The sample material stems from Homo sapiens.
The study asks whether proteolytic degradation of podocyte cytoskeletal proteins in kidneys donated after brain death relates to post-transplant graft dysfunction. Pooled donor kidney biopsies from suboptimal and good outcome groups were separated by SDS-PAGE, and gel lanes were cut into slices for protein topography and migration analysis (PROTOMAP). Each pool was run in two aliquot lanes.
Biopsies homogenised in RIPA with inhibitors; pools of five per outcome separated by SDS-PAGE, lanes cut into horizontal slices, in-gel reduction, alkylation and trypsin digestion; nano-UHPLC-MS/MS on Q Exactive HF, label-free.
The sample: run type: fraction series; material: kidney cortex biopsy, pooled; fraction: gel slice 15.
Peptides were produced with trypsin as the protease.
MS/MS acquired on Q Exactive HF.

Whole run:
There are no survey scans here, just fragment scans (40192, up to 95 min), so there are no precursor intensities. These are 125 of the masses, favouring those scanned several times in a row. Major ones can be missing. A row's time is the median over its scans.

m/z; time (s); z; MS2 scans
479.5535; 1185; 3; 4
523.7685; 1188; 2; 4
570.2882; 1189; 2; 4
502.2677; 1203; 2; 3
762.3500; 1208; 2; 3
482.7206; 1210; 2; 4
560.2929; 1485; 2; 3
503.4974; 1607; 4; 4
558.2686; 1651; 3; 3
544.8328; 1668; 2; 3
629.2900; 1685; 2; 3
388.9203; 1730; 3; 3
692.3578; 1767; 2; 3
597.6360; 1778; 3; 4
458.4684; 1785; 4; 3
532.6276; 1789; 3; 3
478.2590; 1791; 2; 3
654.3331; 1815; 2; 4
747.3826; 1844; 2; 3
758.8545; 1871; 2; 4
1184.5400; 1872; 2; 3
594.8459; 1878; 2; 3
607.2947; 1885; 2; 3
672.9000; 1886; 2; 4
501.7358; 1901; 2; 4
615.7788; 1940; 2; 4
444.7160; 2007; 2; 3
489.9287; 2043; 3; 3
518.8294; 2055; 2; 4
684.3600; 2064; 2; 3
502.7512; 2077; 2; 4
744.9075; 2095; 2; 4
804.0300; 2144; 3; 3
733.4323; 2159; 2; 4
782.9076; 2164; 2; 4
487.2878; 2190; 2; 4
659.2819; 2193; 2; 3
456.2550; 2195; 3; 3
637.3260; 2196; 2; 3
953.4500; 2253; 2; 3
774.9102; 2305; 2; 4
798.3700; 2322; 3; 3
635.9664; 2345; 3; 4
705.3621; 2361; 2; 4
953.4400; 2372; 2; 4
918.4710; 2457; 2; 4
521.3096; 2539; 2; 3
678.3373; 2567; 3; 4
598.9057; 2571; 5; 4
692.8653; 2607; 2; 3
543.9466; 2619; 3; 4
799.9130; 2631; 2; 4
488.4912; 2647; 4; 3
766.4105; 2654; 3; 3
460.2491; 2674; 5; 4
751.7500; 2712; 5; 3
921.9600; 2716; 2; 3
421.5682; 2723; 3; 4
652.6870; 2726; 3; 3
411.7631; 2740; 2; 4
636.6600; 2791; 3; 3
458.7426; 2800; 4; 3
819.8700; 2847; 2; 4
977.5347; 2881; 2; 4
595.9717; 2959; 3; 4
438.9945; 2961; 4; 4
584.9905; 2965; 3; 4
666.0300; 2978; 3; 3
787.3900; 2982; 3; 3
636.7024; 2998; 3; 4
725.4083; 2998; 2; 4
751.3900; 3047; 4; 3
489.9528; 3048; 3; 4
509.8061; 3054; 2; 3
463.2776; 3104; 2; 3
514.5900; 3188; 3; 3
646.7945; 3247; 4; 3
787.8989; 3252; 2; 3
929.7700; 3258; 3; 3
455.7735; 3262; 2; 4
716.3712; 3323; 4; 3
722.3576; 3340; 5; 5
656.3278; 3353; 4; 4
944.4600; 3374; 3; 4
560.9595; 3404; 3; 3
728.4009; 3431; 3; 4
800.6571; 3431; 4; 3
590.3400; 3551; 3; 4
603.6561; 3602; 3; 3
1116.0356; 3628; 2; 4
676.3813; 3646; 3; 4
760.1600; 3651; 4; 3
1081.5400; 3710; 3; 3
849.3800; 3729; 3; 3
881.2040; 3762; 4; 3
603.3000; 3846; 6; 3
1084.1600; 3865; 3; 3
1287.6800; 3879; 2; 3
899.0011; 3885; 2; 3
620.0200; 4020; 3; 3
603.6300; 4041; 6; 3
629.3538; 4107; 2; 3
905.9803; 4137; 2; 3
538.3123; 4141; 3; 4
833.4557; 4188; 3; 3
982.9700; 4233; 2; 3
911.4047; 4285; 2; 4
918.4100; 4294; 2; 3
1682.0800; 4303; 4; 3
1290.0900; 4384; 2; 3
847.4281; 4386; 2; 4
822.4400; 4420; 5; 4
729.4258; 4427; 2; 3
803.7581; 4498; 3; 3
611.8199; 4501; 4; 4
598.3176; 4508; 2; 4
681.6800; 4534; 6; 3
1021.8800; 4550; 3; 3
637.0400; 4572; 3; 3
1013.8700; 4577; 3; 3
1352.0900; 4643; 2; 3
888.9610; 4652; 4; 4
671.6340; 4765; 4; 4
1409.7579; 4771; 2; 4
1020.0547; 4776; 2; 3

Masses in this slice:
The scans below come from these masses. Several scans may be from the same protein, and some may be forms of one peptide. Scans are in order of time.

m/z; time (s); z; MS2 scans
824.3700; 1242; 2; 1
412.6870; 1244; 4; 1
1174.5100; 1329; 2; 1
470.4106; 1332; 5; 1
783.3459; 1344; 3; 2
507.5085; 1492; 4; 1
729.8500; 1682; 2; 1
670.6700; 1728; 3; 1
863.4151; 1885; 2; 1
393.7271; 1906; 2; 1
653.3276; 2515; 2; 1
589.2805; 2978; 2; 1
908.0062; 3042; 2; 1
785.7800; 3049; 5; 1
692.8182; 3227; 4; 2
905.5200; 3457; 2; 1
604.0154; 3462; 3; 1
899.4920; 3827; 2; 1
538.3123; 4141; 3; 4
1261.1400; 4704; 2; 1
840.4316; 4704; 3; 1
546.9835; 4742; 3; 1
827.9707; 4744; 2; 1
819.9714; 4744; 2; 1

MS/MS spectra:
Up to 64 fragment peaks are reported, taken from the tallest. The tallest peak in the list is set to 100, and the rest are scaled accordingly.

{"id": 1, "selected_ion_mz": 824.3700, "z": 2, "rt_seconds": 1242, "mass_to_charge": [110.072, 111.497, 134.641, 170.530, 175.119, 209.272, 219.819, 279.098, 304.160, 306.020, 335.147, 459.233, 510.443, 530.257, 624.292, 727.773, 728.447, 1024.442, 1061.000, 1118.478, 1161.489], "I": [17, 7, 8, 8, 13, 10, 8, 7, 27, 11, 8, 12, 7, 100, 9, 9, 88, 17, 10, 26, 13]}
Ions assigned: 110.072 (immonium H), 175.119 (y1), 304.160 (y2), 530.257 (y4), 624.292 (b5), 1024.442 (y9), 1118.478 (b10), 1161.489 (y10)
Matches:
1. VSYHHGNHADPEER (fairly confident, 90%)

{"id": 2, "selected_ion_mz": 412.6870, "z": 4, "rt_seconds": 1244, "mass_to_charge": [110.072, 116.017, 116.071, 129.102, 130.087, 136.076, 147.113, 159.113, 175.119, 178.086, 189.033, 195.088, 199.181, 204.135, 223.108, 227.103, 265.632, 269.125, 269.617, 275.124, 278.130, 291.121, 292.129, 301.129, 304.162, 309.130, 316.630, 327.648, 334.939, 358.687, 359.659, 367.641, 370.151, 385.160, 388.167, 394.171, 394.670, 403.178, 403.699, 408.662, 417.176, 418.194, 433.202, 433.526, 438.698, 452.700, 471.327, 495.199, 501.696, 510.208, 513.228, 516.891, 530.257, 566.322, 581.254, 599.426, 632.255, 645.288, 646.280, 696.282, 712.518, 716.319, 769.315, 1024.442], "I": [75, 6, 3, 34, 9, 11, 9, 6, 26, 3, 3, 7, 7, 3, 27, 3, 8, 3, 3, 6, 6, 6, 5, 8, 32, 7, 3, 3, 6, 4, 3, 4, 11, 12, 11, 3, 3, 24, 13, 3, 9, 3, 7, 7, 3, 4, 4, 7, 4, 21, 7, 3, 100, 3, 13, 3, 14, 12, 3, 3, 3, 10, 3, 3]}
Same neutral mass as scan 1, in a different charge state and at about the same time. Shared peaks include that scan's y1, y2, y4 and y9.
Ions assigned: 110.072 (immonium H), 136.076 (immonium Y), 159.113 (a2), 175.119 (y1), 195.088 (int(HG)), 227.103 (int(PE)), 265.632 (y4^2), 275.124 (int(HH)), 301.129 (int(YH)), 304.162 (y2), 309.130 (int(HGN)), 433.202 (y3), 433.526 (y11^3), 513.228 (y4-17), 516.891 (y13^3), 530.257 (y4), 581.254 (y10^2), 645.288 (y5), 716.319 (y6), 1024.442 (y9)
Matches:
1. VSYHHGNHADPEER (confident, 99%)

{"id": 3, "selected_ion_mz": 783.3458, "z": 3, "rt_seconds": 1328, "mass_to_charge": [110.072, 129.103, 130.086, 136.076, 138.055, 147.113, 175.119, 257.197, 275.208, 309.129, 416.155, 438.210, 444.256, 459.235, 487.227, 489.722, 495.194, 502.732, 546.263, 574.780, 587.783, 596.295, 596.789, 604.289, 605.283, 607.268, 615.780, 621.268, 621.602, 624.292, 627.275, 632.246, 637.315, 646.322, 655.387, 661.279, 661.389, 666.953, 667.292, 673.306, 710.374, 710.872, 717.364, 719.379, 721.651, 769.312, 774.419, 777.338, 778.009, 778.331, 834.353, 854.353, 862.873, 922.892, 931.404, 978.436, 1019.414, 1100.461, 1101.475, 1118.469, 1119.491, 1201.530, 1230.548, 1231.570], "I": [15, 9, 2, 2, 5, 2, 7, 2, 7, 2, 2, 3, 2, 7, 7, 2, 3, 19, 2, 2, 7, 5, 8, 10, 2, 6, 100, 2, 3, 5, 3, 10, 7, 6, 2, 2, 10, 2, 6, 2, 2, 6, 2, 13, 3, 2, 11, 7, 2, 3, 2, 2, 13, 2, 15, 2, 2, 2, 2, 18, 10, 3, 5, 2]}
Against scan 1, this peptide measures about 700.29 Da heavier. Recurring here: scan 1's b5, b10 and y1. Shifted by that mass: scan 1's y4 to 1230.548 (y10 here).
Ions assigned: 110.072 (immonium H), 136.076 (immonium Y), 175.119 (y1), 309.129 (int(HGN)), 438.210 (y7^2), 444.256 (y4), 459.235 (a4), 487.227 (b4), 502.732 (y8^2), 596.295 (a5), 604.289 (y5), 607.268 (y10-17^2), 615.780 (y10^2), 624.292 (b5), 627.275 (int(PEERD)), 666.953 (y17^3), 673.306 (y11^2), 777.338 (y13^2), 778.331 (b7-17), 834.353 (y14^2), 854.353 (y15-17^2), 862.873 (y15^2), 922.892 (y16-17^2), 931.404 (y16^2), 1100.461 (b10-18), 1118.469 (b10), 1230.548 (y10)
Matches:
1. VSYHHGNHADPEERDC[Carbamidomethyl]PTAR (confident, 99%)

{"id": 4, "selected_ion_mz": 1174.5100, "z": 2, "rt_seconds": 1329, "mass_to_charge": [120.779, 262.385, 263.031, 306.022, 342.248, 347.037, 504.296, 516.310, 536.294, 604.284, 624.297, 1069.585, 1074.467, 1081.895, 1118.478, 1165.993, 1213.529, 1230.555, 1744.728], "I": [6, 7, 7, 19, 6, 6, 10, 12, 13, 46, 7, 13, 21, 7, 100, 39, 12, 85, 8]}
Same neutral mass as scan 3, at another charge and at about the same time. The peaks in common include scan 3's b5, b10, y5 and y10.
Ions assigned: 604.284 (y5), 624.297 (b5), 1118.478 (b10), 1165.993 (prec-17^2), 1213.529 (y10-17), 1230.555 (y10), 1744.728 (b15)
Matches:
1. VSYHHGNHADPEERDC[Carbamidomethyl]PTAR (tentative, 60%)

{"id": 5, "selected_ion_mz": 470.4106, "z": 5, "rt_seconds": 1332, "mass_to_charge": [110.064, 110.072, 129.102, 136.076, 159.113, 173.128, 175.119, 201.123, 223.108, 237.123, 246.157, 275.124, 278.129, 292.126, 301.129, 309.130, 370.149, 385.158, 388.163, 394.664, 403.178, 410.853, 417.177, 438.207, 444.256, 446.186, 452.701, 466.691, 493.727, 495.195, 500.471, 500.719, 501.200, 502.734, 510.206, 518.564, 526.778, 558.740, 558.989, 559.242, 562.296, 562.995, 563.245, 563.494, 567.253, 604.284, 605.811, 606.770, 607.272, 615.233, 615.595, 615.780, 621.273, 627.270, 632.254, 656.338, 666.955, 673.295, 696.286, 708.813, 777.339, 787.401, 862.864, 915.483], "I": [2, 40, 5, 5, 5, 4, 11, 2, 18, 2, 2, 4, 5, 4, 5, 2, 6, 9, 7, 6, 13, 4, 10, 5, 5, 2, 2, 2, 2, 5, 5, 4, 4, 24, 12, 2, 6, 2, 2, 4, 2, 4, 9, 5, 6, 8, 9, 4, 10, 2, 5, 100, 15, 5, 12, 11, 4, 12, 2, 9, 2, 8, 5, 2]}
The same neutral mass as scan 3, in a different charge state and at about the same time. Recurring here: that scan's y5, y7^2, y8^2, y10^2, y11^2, y13^2, y15^2 and y17^3.
Ions assigned: 110.072 (immonium H), 136.076 (immonium Y), 159.113 (a2), 175.119 (y1), 246.157 (y2), 275.124 (int(HH)), 301.129 (int(YH)), 309.130 (int(HGN)), 370.149 (int(SYH-18)), 388.163 (int(SYH)), 410.853 (y10^3), 438.207 (y7^2), 444.256 (y4), 446.186 (int(HHGN)), 493.727 (y8-18^2), 502.734 (y8^2), 518.564 (y13^3), 558.740 (y9-17^2), 567.253 (y9^2), 604.284 (y5), 606.770 (y10-18^2), 607.272 (y10-17^2), 615.780 (y10^2), 621.273 (y16^3), 627.270 (int(PEERD)), 666.955 (y17^3), 673.295 (y11^2), 708.813 (y12^2), 777.339 (y13^2), 862.864 (y15^2)
Matches:
1. VSYHHGNHADPEERDC[Carbamidomethyl]PTAR (confident, 99%)

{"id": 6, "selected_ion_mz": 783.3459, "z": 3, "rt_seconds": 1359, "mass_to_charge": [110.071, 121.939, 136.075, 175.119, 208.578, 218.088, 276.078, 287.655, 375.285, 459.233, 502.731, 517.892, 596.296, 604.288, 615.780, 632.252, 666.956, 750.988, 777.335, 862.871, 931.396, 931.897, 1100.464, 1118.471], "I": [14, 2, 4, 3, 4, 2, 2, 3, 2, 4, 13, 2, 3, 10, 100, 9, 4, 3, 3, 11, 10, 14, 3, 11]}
The same precursor as scan 3. Shared peaks include that scan's y1, y5, y8^2, y10^2, y13^2, y15^2, y16^2 and y17^3.
Ions assigned: 110.071 (immonium H), 136.075 (immonium Y), 175.119 (y1), 502.731 (y8^2), 604.288 (y5), 615.780 (y10^2), 666.956 (y17^3), 777.335 (y13^2), 862.871 (y15^2), 931.396 (y16^2), 931.897 (y16^2 M+1), 1100.464 (b10-18), 1118.471 (b10)
Matches:
1. VSYHHGNHADPEERDC[Carbamidomethyl]PTAR (fairly confident, 90%)

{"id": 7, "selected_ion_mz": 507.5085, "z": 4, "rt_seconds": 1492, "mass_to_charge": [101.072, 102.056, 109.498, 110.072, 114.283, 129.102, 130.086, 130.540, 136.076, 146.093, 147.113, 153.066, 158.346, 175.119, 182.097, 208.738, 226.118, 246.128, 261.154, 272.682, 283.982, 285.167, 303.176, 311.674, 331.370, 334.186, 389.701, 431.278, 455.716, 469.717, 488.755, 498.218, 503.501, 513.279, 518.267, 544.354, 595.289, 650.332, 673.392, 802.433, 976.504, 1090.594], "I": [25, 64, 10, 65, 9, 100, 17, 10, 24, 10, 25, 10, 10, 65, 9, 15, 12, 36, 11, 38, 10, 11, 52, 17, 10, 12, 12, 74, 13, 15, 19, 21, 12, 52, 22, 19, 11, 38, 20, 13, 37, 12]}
Ions assigned: 101.072 (a1), 102.056 (immonium E), 110.072 (immonium H), 175.119 (y1), 272.682 (y4^2), 285.167 (b2), 303.176 (y2), 389.701 (b6^2), 431.278 (y3), 469.717 (b7^2), 488.755 (y8^2), 513.279 (b4), 544.354 (y4), 650.332 (b5), 673.392 (y5), 802.433 (y6), 976.504 (y8)
Matches:
1. QRVEHQC[Carbamidomethyl]LSSEELKQR (confident, 99%)

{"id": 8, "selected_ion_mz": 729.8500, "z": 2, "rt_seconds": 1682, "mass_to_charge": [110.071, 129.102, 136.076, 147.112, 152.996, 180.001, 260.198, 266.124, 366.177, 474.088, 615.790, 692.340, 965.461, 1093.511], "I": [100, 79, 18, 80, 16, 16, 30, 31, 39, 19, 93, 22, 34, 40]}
Ions assigned: 110.071 (immonium H), 129.102 (y1-18), 147.112 (y1), 260.198 (y2), 266.124 (int(HQ)), 366.177 (b3), 615.790 (y10^2), 692.340 (y6), 965.461 (y8), 1093.511 (y9)
Matches:
1. VEHQC[Carbamidomethyl]LSSEELK (confident, 99%)

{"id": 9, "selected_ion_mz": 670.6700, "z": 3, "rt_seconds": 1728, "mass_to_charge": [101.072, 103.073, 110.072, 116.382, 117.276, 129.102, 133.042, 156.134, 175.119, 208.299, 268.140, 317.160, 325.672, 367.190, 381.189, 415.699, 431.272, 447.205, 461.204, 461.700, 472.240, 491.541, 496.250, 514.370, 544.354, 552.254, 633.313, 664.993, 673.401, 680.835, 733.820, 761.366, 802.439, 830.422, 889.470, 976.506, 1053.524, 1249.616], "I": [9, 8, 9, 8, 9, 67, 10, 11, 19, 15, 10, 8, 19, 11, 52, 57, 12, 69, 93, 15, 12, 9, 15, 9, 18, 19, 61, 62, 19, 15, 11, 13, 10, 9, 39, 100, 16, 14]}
Relative to scan 7, this peptide measures about 17.02 Da lighter. The peaks in common include that scan's y1, y3, y4, y5, y6 and y8. Shifted by that mass, divided by the ion's charge: scan 7's b4 to 496.250, b5 to 633.313, b6^2 to 381.189, b7^2 to 461.204.
Ions assigned: 101.072 (immonium Q), 110.072 (immonium H), 133.042 (immonium C(cam)), 175.119 (y1), 268.140 (b2), 317.160 (b5^2), 381.189 (b6^2), 431.272 (y3), 461.204 (b7^2), 496.250 (b4), 544.354 (y4), 552.254 (b9-18^2), 633.313 (b5), 664.993 (prec-17^3), 673.401 (y5), 680.835 (y11-17^2), 733.820 (b12^2), 761.366 (b6), 802.439 (y6), 889.470 (y7), 976.506 (y8), 1249.616 (y10)
Matches:
1. [Gln->pyro-Glu]-QRVEHQC[Carbamidomethyl]LSSEELKQR (fairly confident, 90%)

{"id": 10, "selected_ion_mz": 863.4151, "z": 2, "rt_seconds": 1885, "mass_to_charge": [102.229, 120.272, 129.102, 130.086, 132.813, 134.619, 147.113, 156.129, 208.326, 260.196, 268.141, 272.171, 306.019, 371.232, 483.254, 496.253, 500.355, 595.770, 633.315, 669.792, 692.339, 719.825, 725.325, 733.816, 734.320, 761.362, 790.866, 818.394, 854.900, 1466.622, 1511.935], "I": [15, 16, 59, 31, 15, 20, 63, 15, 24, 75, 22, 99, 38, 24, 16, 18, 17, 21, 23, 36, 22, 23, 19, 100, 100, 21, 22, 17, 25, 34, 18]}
Compared with scan 9, the neutral mass is about 284.17 Da lighter. The peaks in common include scan 9's b2, b4, b5, b6 and b12^2. Moved by the same mass: scan 9's y8 to 692.339 (y6 here).
Ions assigned: 129.102 (y1-18), 130.086 (y1-17), 147.113 (y1), 260.196 (y2), 268.141 (b2), 371.232 (y3-18), 496.253 (b4), 595.770 (b10-18^2), 633.315 (b5), 692.339 (y6), 733.816 (b12^2), 734.320 (b12^2 M+1), 761.362 (b6), 854.900 (prec-17^2), 1466.622 (b12)
Matches:
1. [Gln->pyro-Glu]-QRVEHQC[Carbamidomethyl]LSSEELK (confident, 99%)

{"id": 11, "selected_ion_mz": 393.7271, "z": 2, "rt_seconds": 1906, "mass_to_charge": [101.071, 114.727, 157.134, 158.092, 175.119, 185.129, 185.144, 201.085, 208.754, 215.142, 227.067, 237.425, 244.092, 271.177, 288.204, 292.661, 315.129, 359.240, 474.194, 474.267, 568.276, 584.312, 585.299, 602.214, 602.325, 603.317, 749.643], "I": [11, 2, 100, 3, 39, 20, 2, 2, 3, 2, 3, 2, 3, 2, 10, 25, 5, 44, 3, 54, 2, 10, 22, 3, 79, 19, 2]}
Ions assigned: 101.071 (immonium Q), 157.134 (a2), 158.092 (y1-17), 175.119 (y1), 185.129 (b2), 244.092 (int(QD)), 271.177 (y2-17), 288.204 (y2), 292.661 (y5-18^2), 315.129 (int(QDA)), 359.240 (y3), 474.267 (y4), 584.312 (y5-18), 585.299 (y5-17), 602.325 (y5)
Matches:
1. ALQDAIR (confident, 99%)

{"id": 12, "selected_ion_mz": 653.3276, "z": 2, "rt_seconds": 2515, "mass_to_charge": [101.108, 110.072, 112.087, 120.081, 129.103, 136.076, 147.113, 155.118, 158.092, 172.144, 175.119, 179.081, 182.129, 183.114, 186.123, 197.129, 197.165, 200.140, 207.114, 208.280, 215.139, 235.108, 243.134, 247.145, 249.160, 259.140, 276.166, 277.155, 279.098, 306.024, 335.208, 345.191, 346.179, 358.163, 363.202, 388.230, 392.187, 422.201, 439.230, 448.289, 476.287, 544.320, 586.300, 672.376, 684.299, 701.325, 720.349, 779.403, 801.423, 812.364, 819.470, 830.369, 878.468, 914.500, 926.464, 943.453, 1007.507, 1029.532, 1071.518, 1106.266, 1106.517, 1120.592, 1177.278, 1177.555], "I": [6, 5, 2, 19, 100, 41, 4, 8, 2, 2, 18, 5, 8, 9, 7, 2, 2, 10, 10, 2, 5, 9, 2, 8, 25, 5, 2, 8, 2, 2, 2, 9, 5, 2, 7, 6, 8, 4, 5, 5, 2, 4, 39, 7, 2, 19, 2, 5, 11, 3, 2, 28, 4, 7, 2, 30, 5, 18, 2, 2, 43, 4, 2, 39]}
Ions assigned: 101.108 (a1), 112.087 (immonium R-17), 120.081 (immonium F), 136.076 (immonium Y), 158.092 (y1-17), 172.144 (a2), 175.119 (y1), 182.129 (b2-18), 183.114 (b2-17), 200.140 (b2), 207.114 (int(AY-28)), 215.139 (int(LE-28)), 235.108 (int(AY)), 243.134 (int(LE)), 249.160 (int(YL-28)), 259.140 (y2-17), 276.166 (y2), 277.155 (int(YL)), 335.208 (a3), 345.191 (b3-18), 346.179 (b3-17), 358.163 (int(LED)), 363.202 (b3), 422.201 (y3-17), 439.230 (y3), 448.289 (a4), 476.287 (b4), 586.300 (y4), 684.299 (y5-17), 701.325 (y5), 812.364 (y6-18), 830.369 (y6), 943.453 (y7), 1106.517 (y8), 1177.555 (y9)
Matches:
1. KAYLEDFYTR (confident, 99%)

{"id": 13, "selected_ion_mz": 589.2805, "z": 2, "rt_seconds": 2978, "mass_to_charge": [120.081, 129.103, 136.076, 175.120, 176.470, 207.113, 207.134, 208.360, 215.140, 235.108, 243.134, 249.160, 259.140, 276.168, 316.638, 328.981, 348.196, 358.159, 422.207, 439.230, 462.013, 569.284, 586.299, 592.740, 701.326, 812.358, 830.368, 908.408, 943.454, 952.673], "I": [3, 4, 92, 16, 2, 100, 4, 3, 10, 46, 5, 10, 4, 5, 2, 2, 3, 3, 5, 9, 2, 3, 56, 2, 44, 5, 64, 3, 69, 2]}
Relative to scan 12, the neutral mass is about 128.09 Da lighter. The peaks in common include scan 12's y1, y2, y3, y4, y5, y6 and y7. Moved by the same mass: scan 12's b3 to 235.108 (b2 here), b4 to 348.196 (b3 here).
Ions assigned: 120.081 (immonium F), 136.076 (immonium Y), 175.120 (y1), 207.113 (a2), 215.140 (int(LE-28)), 235.108 (b2), 243.134 (int(LE)), 259.140 (y2-17), 276.168 (y2), 348.196 (b3), 358.159 (int(LED)), 422.207 (y3-17), 439.230 (y3), 586.299 (y4), 701.326 (y5), 812.358 (y6-18), 830.368 (y6), 943.454 (y7)
Matches:
1. AYLEDFYTR (confident, 99%)

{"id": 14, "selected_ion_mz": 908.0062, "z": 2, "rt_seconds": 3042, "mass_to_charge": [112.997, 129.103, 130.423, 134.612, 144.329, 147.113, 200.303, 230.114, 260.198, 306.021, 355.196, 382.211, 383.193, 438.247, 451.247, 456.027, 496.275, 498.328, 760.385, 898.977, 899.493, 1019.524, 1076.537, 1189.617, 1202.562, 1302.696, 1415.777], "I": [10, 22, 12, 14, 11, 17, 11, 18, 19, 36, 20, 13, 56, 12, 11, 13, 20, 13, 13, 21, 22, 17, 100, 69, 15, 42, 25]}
Ions assigned: 129.103 (y1-18), 147.113 (y1), 230.114 (b2), 260.198 (y2), 382.211 (b4-18), 383.193 (b4-17), 496.275 (b5-17), 760.385 (y6), 899.493 (prec-17^2), 1019.524 (y8), 1076.537 (y9), 1189.617 (y10), 1302.696 (y11), 1415.777 (y12)
Matches:
1. QTGLLLLGMKENQELK (confident, 99%)

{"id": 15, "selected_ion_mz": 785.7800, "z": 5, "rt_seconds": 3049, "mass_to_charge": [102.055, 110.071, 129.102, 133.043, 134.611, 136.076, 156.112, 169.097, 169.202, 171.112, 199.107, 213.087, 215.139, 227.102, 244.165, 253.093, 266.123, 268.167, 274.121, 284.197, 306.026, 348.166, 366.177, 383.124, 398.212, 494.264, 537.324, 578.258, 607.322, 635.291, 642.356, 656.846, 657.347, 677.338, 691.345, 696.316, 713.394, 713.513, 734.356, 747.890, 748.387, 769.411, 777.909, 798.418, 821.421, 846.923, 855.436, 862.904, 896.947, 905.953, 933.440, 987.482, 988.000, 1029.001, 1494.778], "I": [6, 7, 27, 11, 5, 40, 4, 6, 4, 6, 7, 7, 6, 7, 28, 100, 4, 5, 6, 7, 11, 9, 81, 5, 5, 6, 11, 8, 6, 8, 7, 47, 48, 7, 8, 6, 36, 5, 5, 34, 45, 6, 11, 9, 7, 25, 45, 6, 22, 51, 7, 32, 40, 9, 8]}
Ions assigned: 102.055 (immonium E), 110.071 (immonium H), 129.102 (y1-18), 133.043 (immonium C(cam)), 136.076 (immonium Y), 169.097 (int(PA)), 171.112 (int(AV)), 199.107 (int(TP)), 213.087 (int(PD)), 227.102 (int(PE)), 244.165 (y2), 253.093 (b2), 268.167 (int(PAV)), 284.197 (int(AVI)), 348.166 (b3-18), 366.177 (b3), 494.264 (int(PEPAV)), 537.324 (y4), 578.258 (b5), 607.322 (b11^2), 656.846 (b12^2), 657.347 (b12^2 M+1), 691.345 (b6), 713.394 (b13^2), 747.890 (y12^2), 748.387 (y12^2 M+1), 769.411 (b14-17^2), 777.909 (b14^2), 798.418 (y13^2), 821.421 (b15^2), 846.923 (y14-17^2), 855.436 (y14^2), 896.947 (y15-18^2), 905.953 (y15^2), 987.482 (y16^2), 1494.778 (y12)
Matches:
1. DHLPDLKPEPAVIESC[Carbamidomethyl]M[Oxidation]YTNTPDEQFILDRHPK via the M+3 peak (confident, 98%)

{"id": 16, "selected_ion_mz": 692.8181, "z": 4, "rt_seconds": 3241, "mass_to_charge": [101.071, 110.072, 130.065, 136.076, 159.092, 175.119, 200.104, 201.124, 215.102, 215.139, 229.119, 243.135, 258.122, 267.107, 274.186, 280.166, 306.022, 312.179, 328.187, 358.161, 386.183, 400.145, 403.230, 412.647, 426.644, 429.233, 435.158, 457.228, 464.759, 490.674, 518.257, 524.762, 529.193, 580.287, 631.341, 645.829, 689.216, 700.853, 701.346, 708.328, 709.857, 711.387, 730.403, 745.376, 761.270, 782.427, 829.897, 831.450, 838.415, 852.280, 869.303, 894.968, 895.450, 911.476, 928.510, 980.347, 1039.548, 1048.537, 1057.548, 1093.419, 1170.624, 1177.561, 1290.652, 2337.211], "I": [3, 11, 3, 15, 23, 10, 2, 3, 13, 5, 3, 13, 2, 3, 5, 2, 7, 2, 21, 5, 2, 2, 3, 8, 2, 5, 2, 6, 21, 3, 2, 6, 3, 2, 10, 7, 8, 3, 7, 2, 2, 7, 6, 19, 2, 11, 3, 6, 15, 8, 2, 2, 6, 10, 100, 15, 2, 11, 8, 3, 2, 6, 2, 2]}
Ions assigned: 101.071 (immonium Q), 110.072 (immonium H), 136.076 (immonium Y), 159.092 (immonium W), 175.119 (y1), 200.104 (int(AQ)), 215.139 (int(LE-28)), 243.135 (int(LE)), 258.122 (int(WA)), 267.107 (int(HE)), 312.179 (y2), 386.183 (int(WAQ)), 400.145 (b3), 426.644 (b6^2), 490.674 (b7^2), 524.762 (y9^2), 529.193 (b4), 580.287 (y10-18^2), 645.829 (y11^2), 689.216 (b5), 700.853 (y12-18^2), 701.346 (y12-17^2), 709.857 (y12^2), 711.387 (y6), 745.376 (y13^2), 782.427 (y7), 829.897 (y14-17^2), 838.415 (y14^2), 852.280 (b6), 894.968 (y15^2), 911.476 (y8), 980.347 (b7), 1048.537 (y9), 1093.419 (b8), 1177.561 (y10), 1290.652 (y11)
Matches:
1. MMHEC[Carbamidomethyl]YQIWAQLEHEAGTQLHR (confident, 99%)

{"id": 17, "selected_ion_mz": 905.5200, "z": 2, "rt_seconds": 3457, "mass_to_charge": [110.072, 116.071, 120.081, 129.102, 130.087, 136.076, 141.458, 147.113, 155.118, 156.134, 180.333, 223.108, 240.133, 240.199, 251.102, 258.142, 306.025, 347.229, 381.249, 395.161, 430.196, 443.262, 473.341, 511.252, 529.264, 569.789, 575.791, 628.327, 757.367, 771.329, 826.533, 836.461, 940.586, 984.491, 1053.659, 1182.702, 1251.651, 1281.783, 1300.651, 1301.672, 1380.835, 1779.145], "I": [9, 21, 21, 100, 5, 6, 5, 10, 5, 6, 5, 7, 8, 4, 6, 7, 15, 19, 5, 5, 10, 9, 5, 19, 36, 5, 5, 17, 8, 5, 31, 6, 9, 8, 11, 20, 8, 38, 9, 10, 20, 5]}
Ions assigned: 129.102 (y1-18), 130.087 (y1-17), 147.113 (y1), 240.133 (int(EK-18)), 258.142 (int(EK)), 347.229 (y3), 381.249 (int(PGLL)), 430.196 (b4), 511.252 (b5-18), 529.264 (b5), 569.789 (b11^2), 628.327 (b6), 757.367 (b7), 826.533 (y8), 940.586 (y9), 984.491 (b9), 1053.659 (y10), 1182.702 (y11), 1251.651 (b12), 1281.783 (y12), 1380.835 (y13)
Matches:
1. DGEKVVEINPGLLVTVK (confident, 99%)

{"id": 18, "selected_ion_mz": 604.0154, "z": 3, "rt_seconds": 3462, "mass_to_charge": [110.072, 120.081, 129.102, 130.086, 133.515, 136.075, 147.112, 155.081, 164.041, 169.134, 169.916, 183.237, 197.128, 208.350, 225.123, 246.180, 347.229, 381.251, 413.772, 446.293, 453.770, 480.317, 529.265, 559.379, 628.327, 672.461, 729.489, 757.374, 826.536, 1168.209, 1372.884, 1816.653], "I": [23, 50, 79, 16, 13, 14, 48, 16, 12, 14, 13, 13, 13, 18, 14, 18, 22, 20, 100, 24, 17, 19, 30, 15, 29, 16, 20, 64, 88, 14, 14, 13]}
The same neutral mass as scan 17, in a different charge state and at about the same time. The peaks in common include that scan's b5, b6, b7, y1, y3 and y8.
Ions assigned: 129.102 (y1-18), 130.086 (y1-17), 147.112 (y1), 155.081 (int(PG)), 246.180 (y2), 347.229 (y3), 381.251 (int(PGLL)), 413.772 (y8^2), 446.293 (y4), 480.317 (int(PGLLV)), 529.265 (b5), 559.379 (y5), 628.327 (b6), 672.461 (y6), 729.489 (y7), 757.374 (b7), 826.536 (y8)
Matches:
1. DGEKVVEINPGLLVTVK (confident, 99%)

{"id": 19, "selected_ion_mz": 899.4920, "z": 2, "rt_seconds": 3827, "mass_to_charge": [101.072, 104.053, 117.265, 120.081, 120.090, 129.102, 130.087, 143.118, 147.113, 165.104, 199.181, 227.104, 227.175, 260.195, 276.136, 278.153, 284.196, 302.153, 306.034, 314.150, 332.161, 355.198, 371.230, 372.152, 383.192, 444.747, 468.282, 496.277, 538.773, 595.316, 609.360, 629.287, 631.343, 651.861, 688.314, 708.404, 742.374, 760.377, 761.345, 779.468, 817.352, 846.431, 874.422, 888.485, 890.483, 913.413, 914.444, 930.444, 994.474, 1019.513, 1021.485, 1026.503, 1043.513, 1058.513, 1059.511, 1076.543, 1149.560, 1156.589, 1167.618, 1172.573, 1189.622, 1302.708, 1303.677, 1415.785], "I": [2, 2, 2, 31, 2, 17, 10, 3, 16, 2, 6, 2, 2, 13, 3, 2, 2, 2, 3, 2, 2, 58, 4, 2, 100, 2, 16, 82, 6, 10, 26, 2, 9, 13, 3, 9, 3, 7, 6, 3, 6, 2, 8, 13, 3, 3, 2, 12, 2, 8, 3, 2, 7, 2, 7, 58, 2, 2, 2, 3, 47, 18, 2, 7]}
Against scan 14, this peptide measures about 17.03 Da lighter. Shared peaks include scan 14's y1, y2, y6, y8, y9, y10, y11 and y12.
Ions assigned: 101.072 (immonium Q), 104.053 (immonium M), 129.102 (y1-18), 130.087 (y1-17), 147.113 (y1), 199.181 (int(LL-28)), 227.175 (int(LL)), 260.195 (y2), 284.196 (int(GLL)), 302.153 (int(LGM)), 355.198 (a4), 371.230 (y3-18), 372.152 (int(ENQ)), 383.192 (b4), 468.282 (a5), 496.277 (b5), 538.773 (y9^2), 595.316 (y10^2), 609.360 (b6), 631.343 (y5), 651.861 (y11^2), 708.404 (y12^2), 742.374 (y6-18), 760.377 (y6), 779.468 (b8), 888.485 (y7), 890.483 (prec-18^2), 1019.513 (y8), 1058.513 (y9-18), 1059.511 (y9-17), 1076.543 (y9), 1189.622 (y10), 1302.708 (y11), 1415.785 (y12)
Matches:
1. [Gln->pyro-Glu]-QTGLLLLGMKENQELK (confident, 99%)

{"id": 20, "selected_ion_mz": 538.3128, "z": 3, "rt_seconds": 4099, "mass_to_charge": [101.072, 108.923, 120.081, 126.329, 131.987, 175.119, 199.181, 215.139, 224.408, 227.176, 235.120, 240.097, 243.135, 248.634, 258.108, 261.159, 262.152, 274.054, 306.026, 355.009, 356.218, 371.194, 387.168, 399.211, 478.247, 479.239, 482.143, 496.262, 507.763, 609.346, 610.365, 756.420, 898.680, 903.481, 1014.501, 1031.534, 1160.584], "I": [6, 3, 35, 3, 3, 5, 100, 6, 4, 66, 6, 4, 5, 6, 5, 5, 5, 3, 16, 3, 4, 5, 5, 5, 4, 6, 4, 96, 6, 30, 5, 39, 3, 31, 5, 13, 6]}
Ions assigned: 101.072 (immonium Q), 120.081 (immonium F), 175.119 (y1), 199.181 (a2), 215.139 (int(LE-28)), 227.176 (b2), 235.120 (int(PH)), 240.097 (int(EQ-18)), 243.135 (int(LE)), 248.634 (y4^2), 258.108 (int(EQ)), 261.159 (int(FL)), 262.152 (y2), 356.218 (int(LLE)), 371.194 (int(LEQ)), 399.211 (y3), 478.247 (y4-18), 479.239 (y4-17), 496.262 (y4), 507.763 (y8-17^2), 609.346 (y5), 756.420 (y6), 903.481 (y7), 1014.501 (y8-17), 1031.534 (y8), 1160.584 (y9)
Matches:
1. ILLLEQFFLPHSR (confident, 99%)

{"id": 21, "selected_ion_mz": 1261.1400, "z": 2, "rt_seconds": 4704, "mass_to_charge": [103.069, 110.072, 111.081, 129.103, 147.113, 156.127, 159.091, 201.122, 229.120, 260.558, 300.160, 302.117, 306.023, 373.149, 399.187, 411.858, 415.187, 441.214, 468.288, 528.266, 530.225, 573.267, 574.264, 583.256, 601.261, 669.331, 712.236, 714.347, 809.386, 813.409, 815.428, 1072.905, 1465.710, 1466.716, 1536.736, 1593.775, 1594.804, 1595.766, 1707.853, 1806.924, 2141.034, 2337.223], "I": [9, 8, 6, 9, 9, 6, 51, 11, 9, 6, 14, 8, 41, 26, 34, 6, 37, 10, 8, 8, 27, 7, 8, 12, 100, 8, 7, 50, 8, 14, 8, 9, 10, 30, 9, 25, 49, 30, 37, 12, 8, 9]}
Ions assigned: 110.072 (immonium H), 129.103 (y1-18), 147.113 (y1), 159.091 (immonium W), 201.122 (a2), 229.120 (b2), 373.149 (int(WDA)), 468.288 (y4), 530.225 (b4), 573.267 (a5), 583.256 (b5-18), 601.261 (b5), 714.347 (b6), 813.409 (b7), 1465.710 (y13), 1466.716 (y13 M+1), 1536.736 (y14), 1593.775 (y15)
Matches:
1. DLWDAIVIGAGIQGC[Carbamidomethyl]FTAYHLAK via the M+2 peak (leaning, 65%)
2. DLWDAIVIGAGIQ[Deamidated]GC[Carbamidomethyl]FTAYHLAK via the M+1 peak (doubtful, 25%)
Either deamidation, or the instrument picked a heavier isotope.

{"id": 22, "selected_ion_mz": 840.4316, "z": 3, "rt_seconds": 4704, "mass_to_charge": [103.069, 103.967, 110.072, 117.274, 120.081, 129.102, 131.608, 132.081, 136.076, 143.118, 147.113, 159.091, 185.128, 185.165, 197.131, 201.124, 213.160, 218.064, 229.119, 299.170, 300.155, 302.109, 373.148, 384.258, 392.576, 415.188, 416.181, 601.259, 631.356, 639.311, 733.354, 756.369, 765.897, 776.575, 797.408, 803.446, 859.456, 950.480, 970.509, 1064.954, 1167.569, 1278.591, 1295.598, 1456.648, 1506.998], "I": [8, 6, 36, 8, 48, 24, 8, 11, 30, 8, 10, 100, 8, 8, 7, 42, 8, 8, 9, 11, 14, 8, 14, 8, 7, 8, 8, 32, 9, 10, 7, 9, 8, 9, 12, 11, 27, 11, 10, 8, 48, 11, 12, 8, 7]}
Ions assigned: 110.072 (immonium H), 120.081 (immonium F), 129.102 (y1-18), 136.076 (immonium Y), 147.113 (y1), 159.091 (immonium W), 185.128 (int(AI)), 185.165 (int(IV-28)), 201.124 (a2), 213.160 (int(IV)), 229.119 (b2), 299.170 (int(GIQ)), 300.155 (int(DAI)), 373.148 (int(WDA)), 601.259 (b5), 631.356 (y5), 639.311 (y11-18^2), 733.354 (y13^2), 797.408 (y15^2), 803.446 (y7), 1167.569 (y10), 1278.591 (y11-17), 1295.598 (y11)
Matches:
1. DLWDAIVIGAGIQGC[Carbamidomethyl]FTAYHLAK (fairly confident, 90%)

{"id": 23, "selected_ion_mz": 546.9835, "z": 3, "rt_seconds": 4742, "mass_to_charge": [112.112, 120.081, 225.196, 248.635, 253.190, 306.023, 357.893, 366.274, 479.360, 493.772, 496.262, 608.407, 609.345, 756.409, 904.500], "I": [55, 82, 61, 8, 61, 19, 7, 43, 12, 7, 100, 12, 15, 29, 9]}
Relative to scan 20, the neutral mass is about 26.01 Da heavier. The peaks in common include that scan's y4, y4^2, y5 and y6. Moved by the same mass: scan 20's b2 to 253.190.
Ions assigned: 112.112 (a1), 120.081 (immonium F), 225.196 (a2), 248.635 (y4^2), 253.190 (b2), 366.274 (b3), 479.360 (b4), 496.262 (y4), 608.407 (b5), 609.345 (y5), 756.409 (y6)
Matches:
1. [Delta:H(2)C(2)]-ILLLEQFFLPHSR (fairly confident, 90%)

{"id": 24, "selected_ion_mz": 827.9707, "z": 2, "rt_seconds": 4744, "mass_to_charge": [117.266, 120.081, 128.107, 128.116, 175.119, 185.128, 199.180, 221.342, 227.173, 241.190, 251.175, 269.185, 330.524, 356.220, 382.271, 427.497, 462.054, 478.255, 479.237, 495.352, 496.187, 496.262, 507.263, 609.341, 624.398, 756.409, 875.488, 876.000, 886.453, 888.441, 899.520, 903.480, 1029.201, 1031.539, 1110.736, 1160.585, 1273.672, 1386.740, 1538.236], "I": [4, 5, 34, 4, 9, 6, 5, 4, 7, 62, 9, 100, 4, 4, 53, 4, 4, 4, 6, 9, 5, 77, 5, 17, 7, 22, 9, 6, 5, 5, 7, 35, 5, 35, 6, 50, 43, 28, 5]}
Compared with scan 20, this peptide measures about 42.01 Da heavier. The peaks in common include scan 20's y1, y4, y5, y6, y7, y8 and y9. Shifted by that mass: that scan's b2 to 269.185.
Ions assigned: 120.081 (immonium F), 128.107 (a1), 175.119 (y1), 199.180 (int(LL-28)), 227.173 (int(LL)), 241.190 (a2), 251.175 (b2-18), 269.185 (b2), 356.220 (int(LLE)), 382.271 (b3), 478.255 (y4-18), 479.237 (y4-17), 495.352 (b4), 496.262 (y4), 507.263 (y8-18^2), 609.341 (y5), 624.398 (b5), 756.409 (y6), 886.453 (y7-17), 899.520 (b7), 903.480 (y7), 1031.539 (y8), 1160.585 (y9), 1273.672 (y10), 1386.740 (y11)
Matches:
1. [Acetyl]-ILLLEQFFLPHSR (fairly confident, 85%)

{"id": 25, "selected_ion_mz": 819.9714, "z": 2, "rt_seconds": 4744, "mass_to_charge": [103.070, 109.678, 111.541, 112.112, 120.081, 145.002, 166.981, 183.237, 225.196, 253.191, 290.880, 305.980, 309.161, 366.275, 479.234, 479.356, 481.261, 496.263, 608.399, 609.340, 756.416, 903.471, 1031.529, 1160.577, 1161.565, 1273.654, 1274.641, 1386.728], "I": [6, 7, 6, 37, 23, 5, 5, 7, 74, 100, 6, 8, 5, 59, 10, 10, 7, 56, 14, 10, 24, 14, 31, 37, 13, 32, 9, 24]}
Same neutral mass as scan 23, at another charge and at about the same time. Recurring here: that scan's b2, b3, b4, b5, y4, y5 and y6.
Ions assigned: 112.112 (a1), 120.081 (immonium F), 225.196 (a2), 253.191 (b2), 366.275 (b3), 479.234 (y4-17), 479.356 (b4), 496.263 (y4), 608.399 (b5), 609.340 (y5), 756.416 (y6), 903.471 (y7), 1031.529 (y8), 1160.577 (y9), 1273.654 (y10), 1386.728 (y11)
Matches:
1. [Delta:H(2)C(2)]-ILLLEQFFLPHSR (fairly confident, 85%)

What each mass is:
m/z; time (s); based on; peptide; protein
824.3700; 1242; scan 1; VSYHHGNHADPEER; PIPOX
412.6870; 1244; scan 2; VSYHHGNHADPEER; PIPOX
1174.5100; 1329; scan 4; VSYHHGNHADPEERDC[Carbamidomethyl]PTAR (uncertain); PIPOX, if the peptide is right
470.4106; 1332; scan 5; VSYHHGNHADPEERDC[Carbamidomethyl]PTAR; PIPOX
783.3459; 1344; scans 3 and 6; VSYHHGNHADPEERDC[Carbamidomethyl]PTAR; PIPOX
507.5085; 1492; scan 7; QRVEHQC[Carbamidomethyl]LSSEELKQR; PIPOX
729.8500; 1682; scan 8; VEHQC[Carbamidomethyl]LSSEELK; PIPOX
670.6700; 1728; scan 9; [Gln->pyro-Glu]-QRVEHQC[Carbamidomethyl]LSSEELKQR; PIPOX
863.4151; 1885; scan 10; [Gln->pyro-Glu]-QRVEHQC[Carbamidomethyl]LSSEELK; PIPOX
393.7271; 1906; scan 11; ALQDAIR; PIPOX (or a close relative)
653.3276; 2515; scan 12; KAYLEDFYTR; PIPOX
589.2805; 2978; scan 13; AYLEDFYTR; PIPOX
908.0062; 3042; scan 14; QTGLLLLGMKENQELK; PIPOX
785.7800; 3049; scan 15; DHLPDLKPEPAVIESC[Carbamidomethyl]M[Oxidation]YTNTPDEQFILDRHPK via the M+3 peak; PIPOX
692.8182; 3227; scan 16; MMHEC[Carbamidomethyl]YQIWAQLEHEAGTQLHR; PIPOX
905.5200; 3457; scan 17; DGEKVVEINPGLLVTVK; PIPOX
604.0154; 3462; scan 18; DGEKVVEINPGLLVTVK; PIPOX
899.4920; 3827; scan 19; [Gln->pyro-Glu]-QTGLLLLGMKENQELK; PIPOX
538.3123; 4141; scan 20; ILLLEQFFLPHSR; PIPOX
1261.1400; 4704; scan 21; DLWDAIVIGAGIQGC[Carbamidomethyl]FTAYHLAK via the M+2 peak (uncertain); PIPOX
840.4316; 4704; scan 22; DLWDAIVIGAGIQGC[Carbamidomethyl]FTAYHLAK; PIPOX
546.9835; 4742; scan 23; [Delta:H(2)C(2)]-ILLLEQFFLPHSR; PIPOX
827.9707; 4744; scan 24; [Acetyl]-ILLLEQFFLPHSR; PIPOX
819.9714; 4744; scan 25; [Delta:H(2)C(2)]-ILLLEQFFLPHSR; PIPOX

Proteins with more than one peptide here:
- Scans 1, 2, 3, 5, 6, 7, 8, 9, 10, 11, 12, 13, 14, 15, 16, 17, 18, 19, 20, 21, 22, 23, 24 and 25: 14 peptides of Peroxisomal sarcosine oxidase (PIPOX, Q9P0Z9). These scans cover residues 6-28, 33-45, 57-104, 113-128, 157-163, 171-187, 270-289 and 304-336 of its 390 residues. 1 of the peptides could also come from a close relative. Scan 4 may belong here too.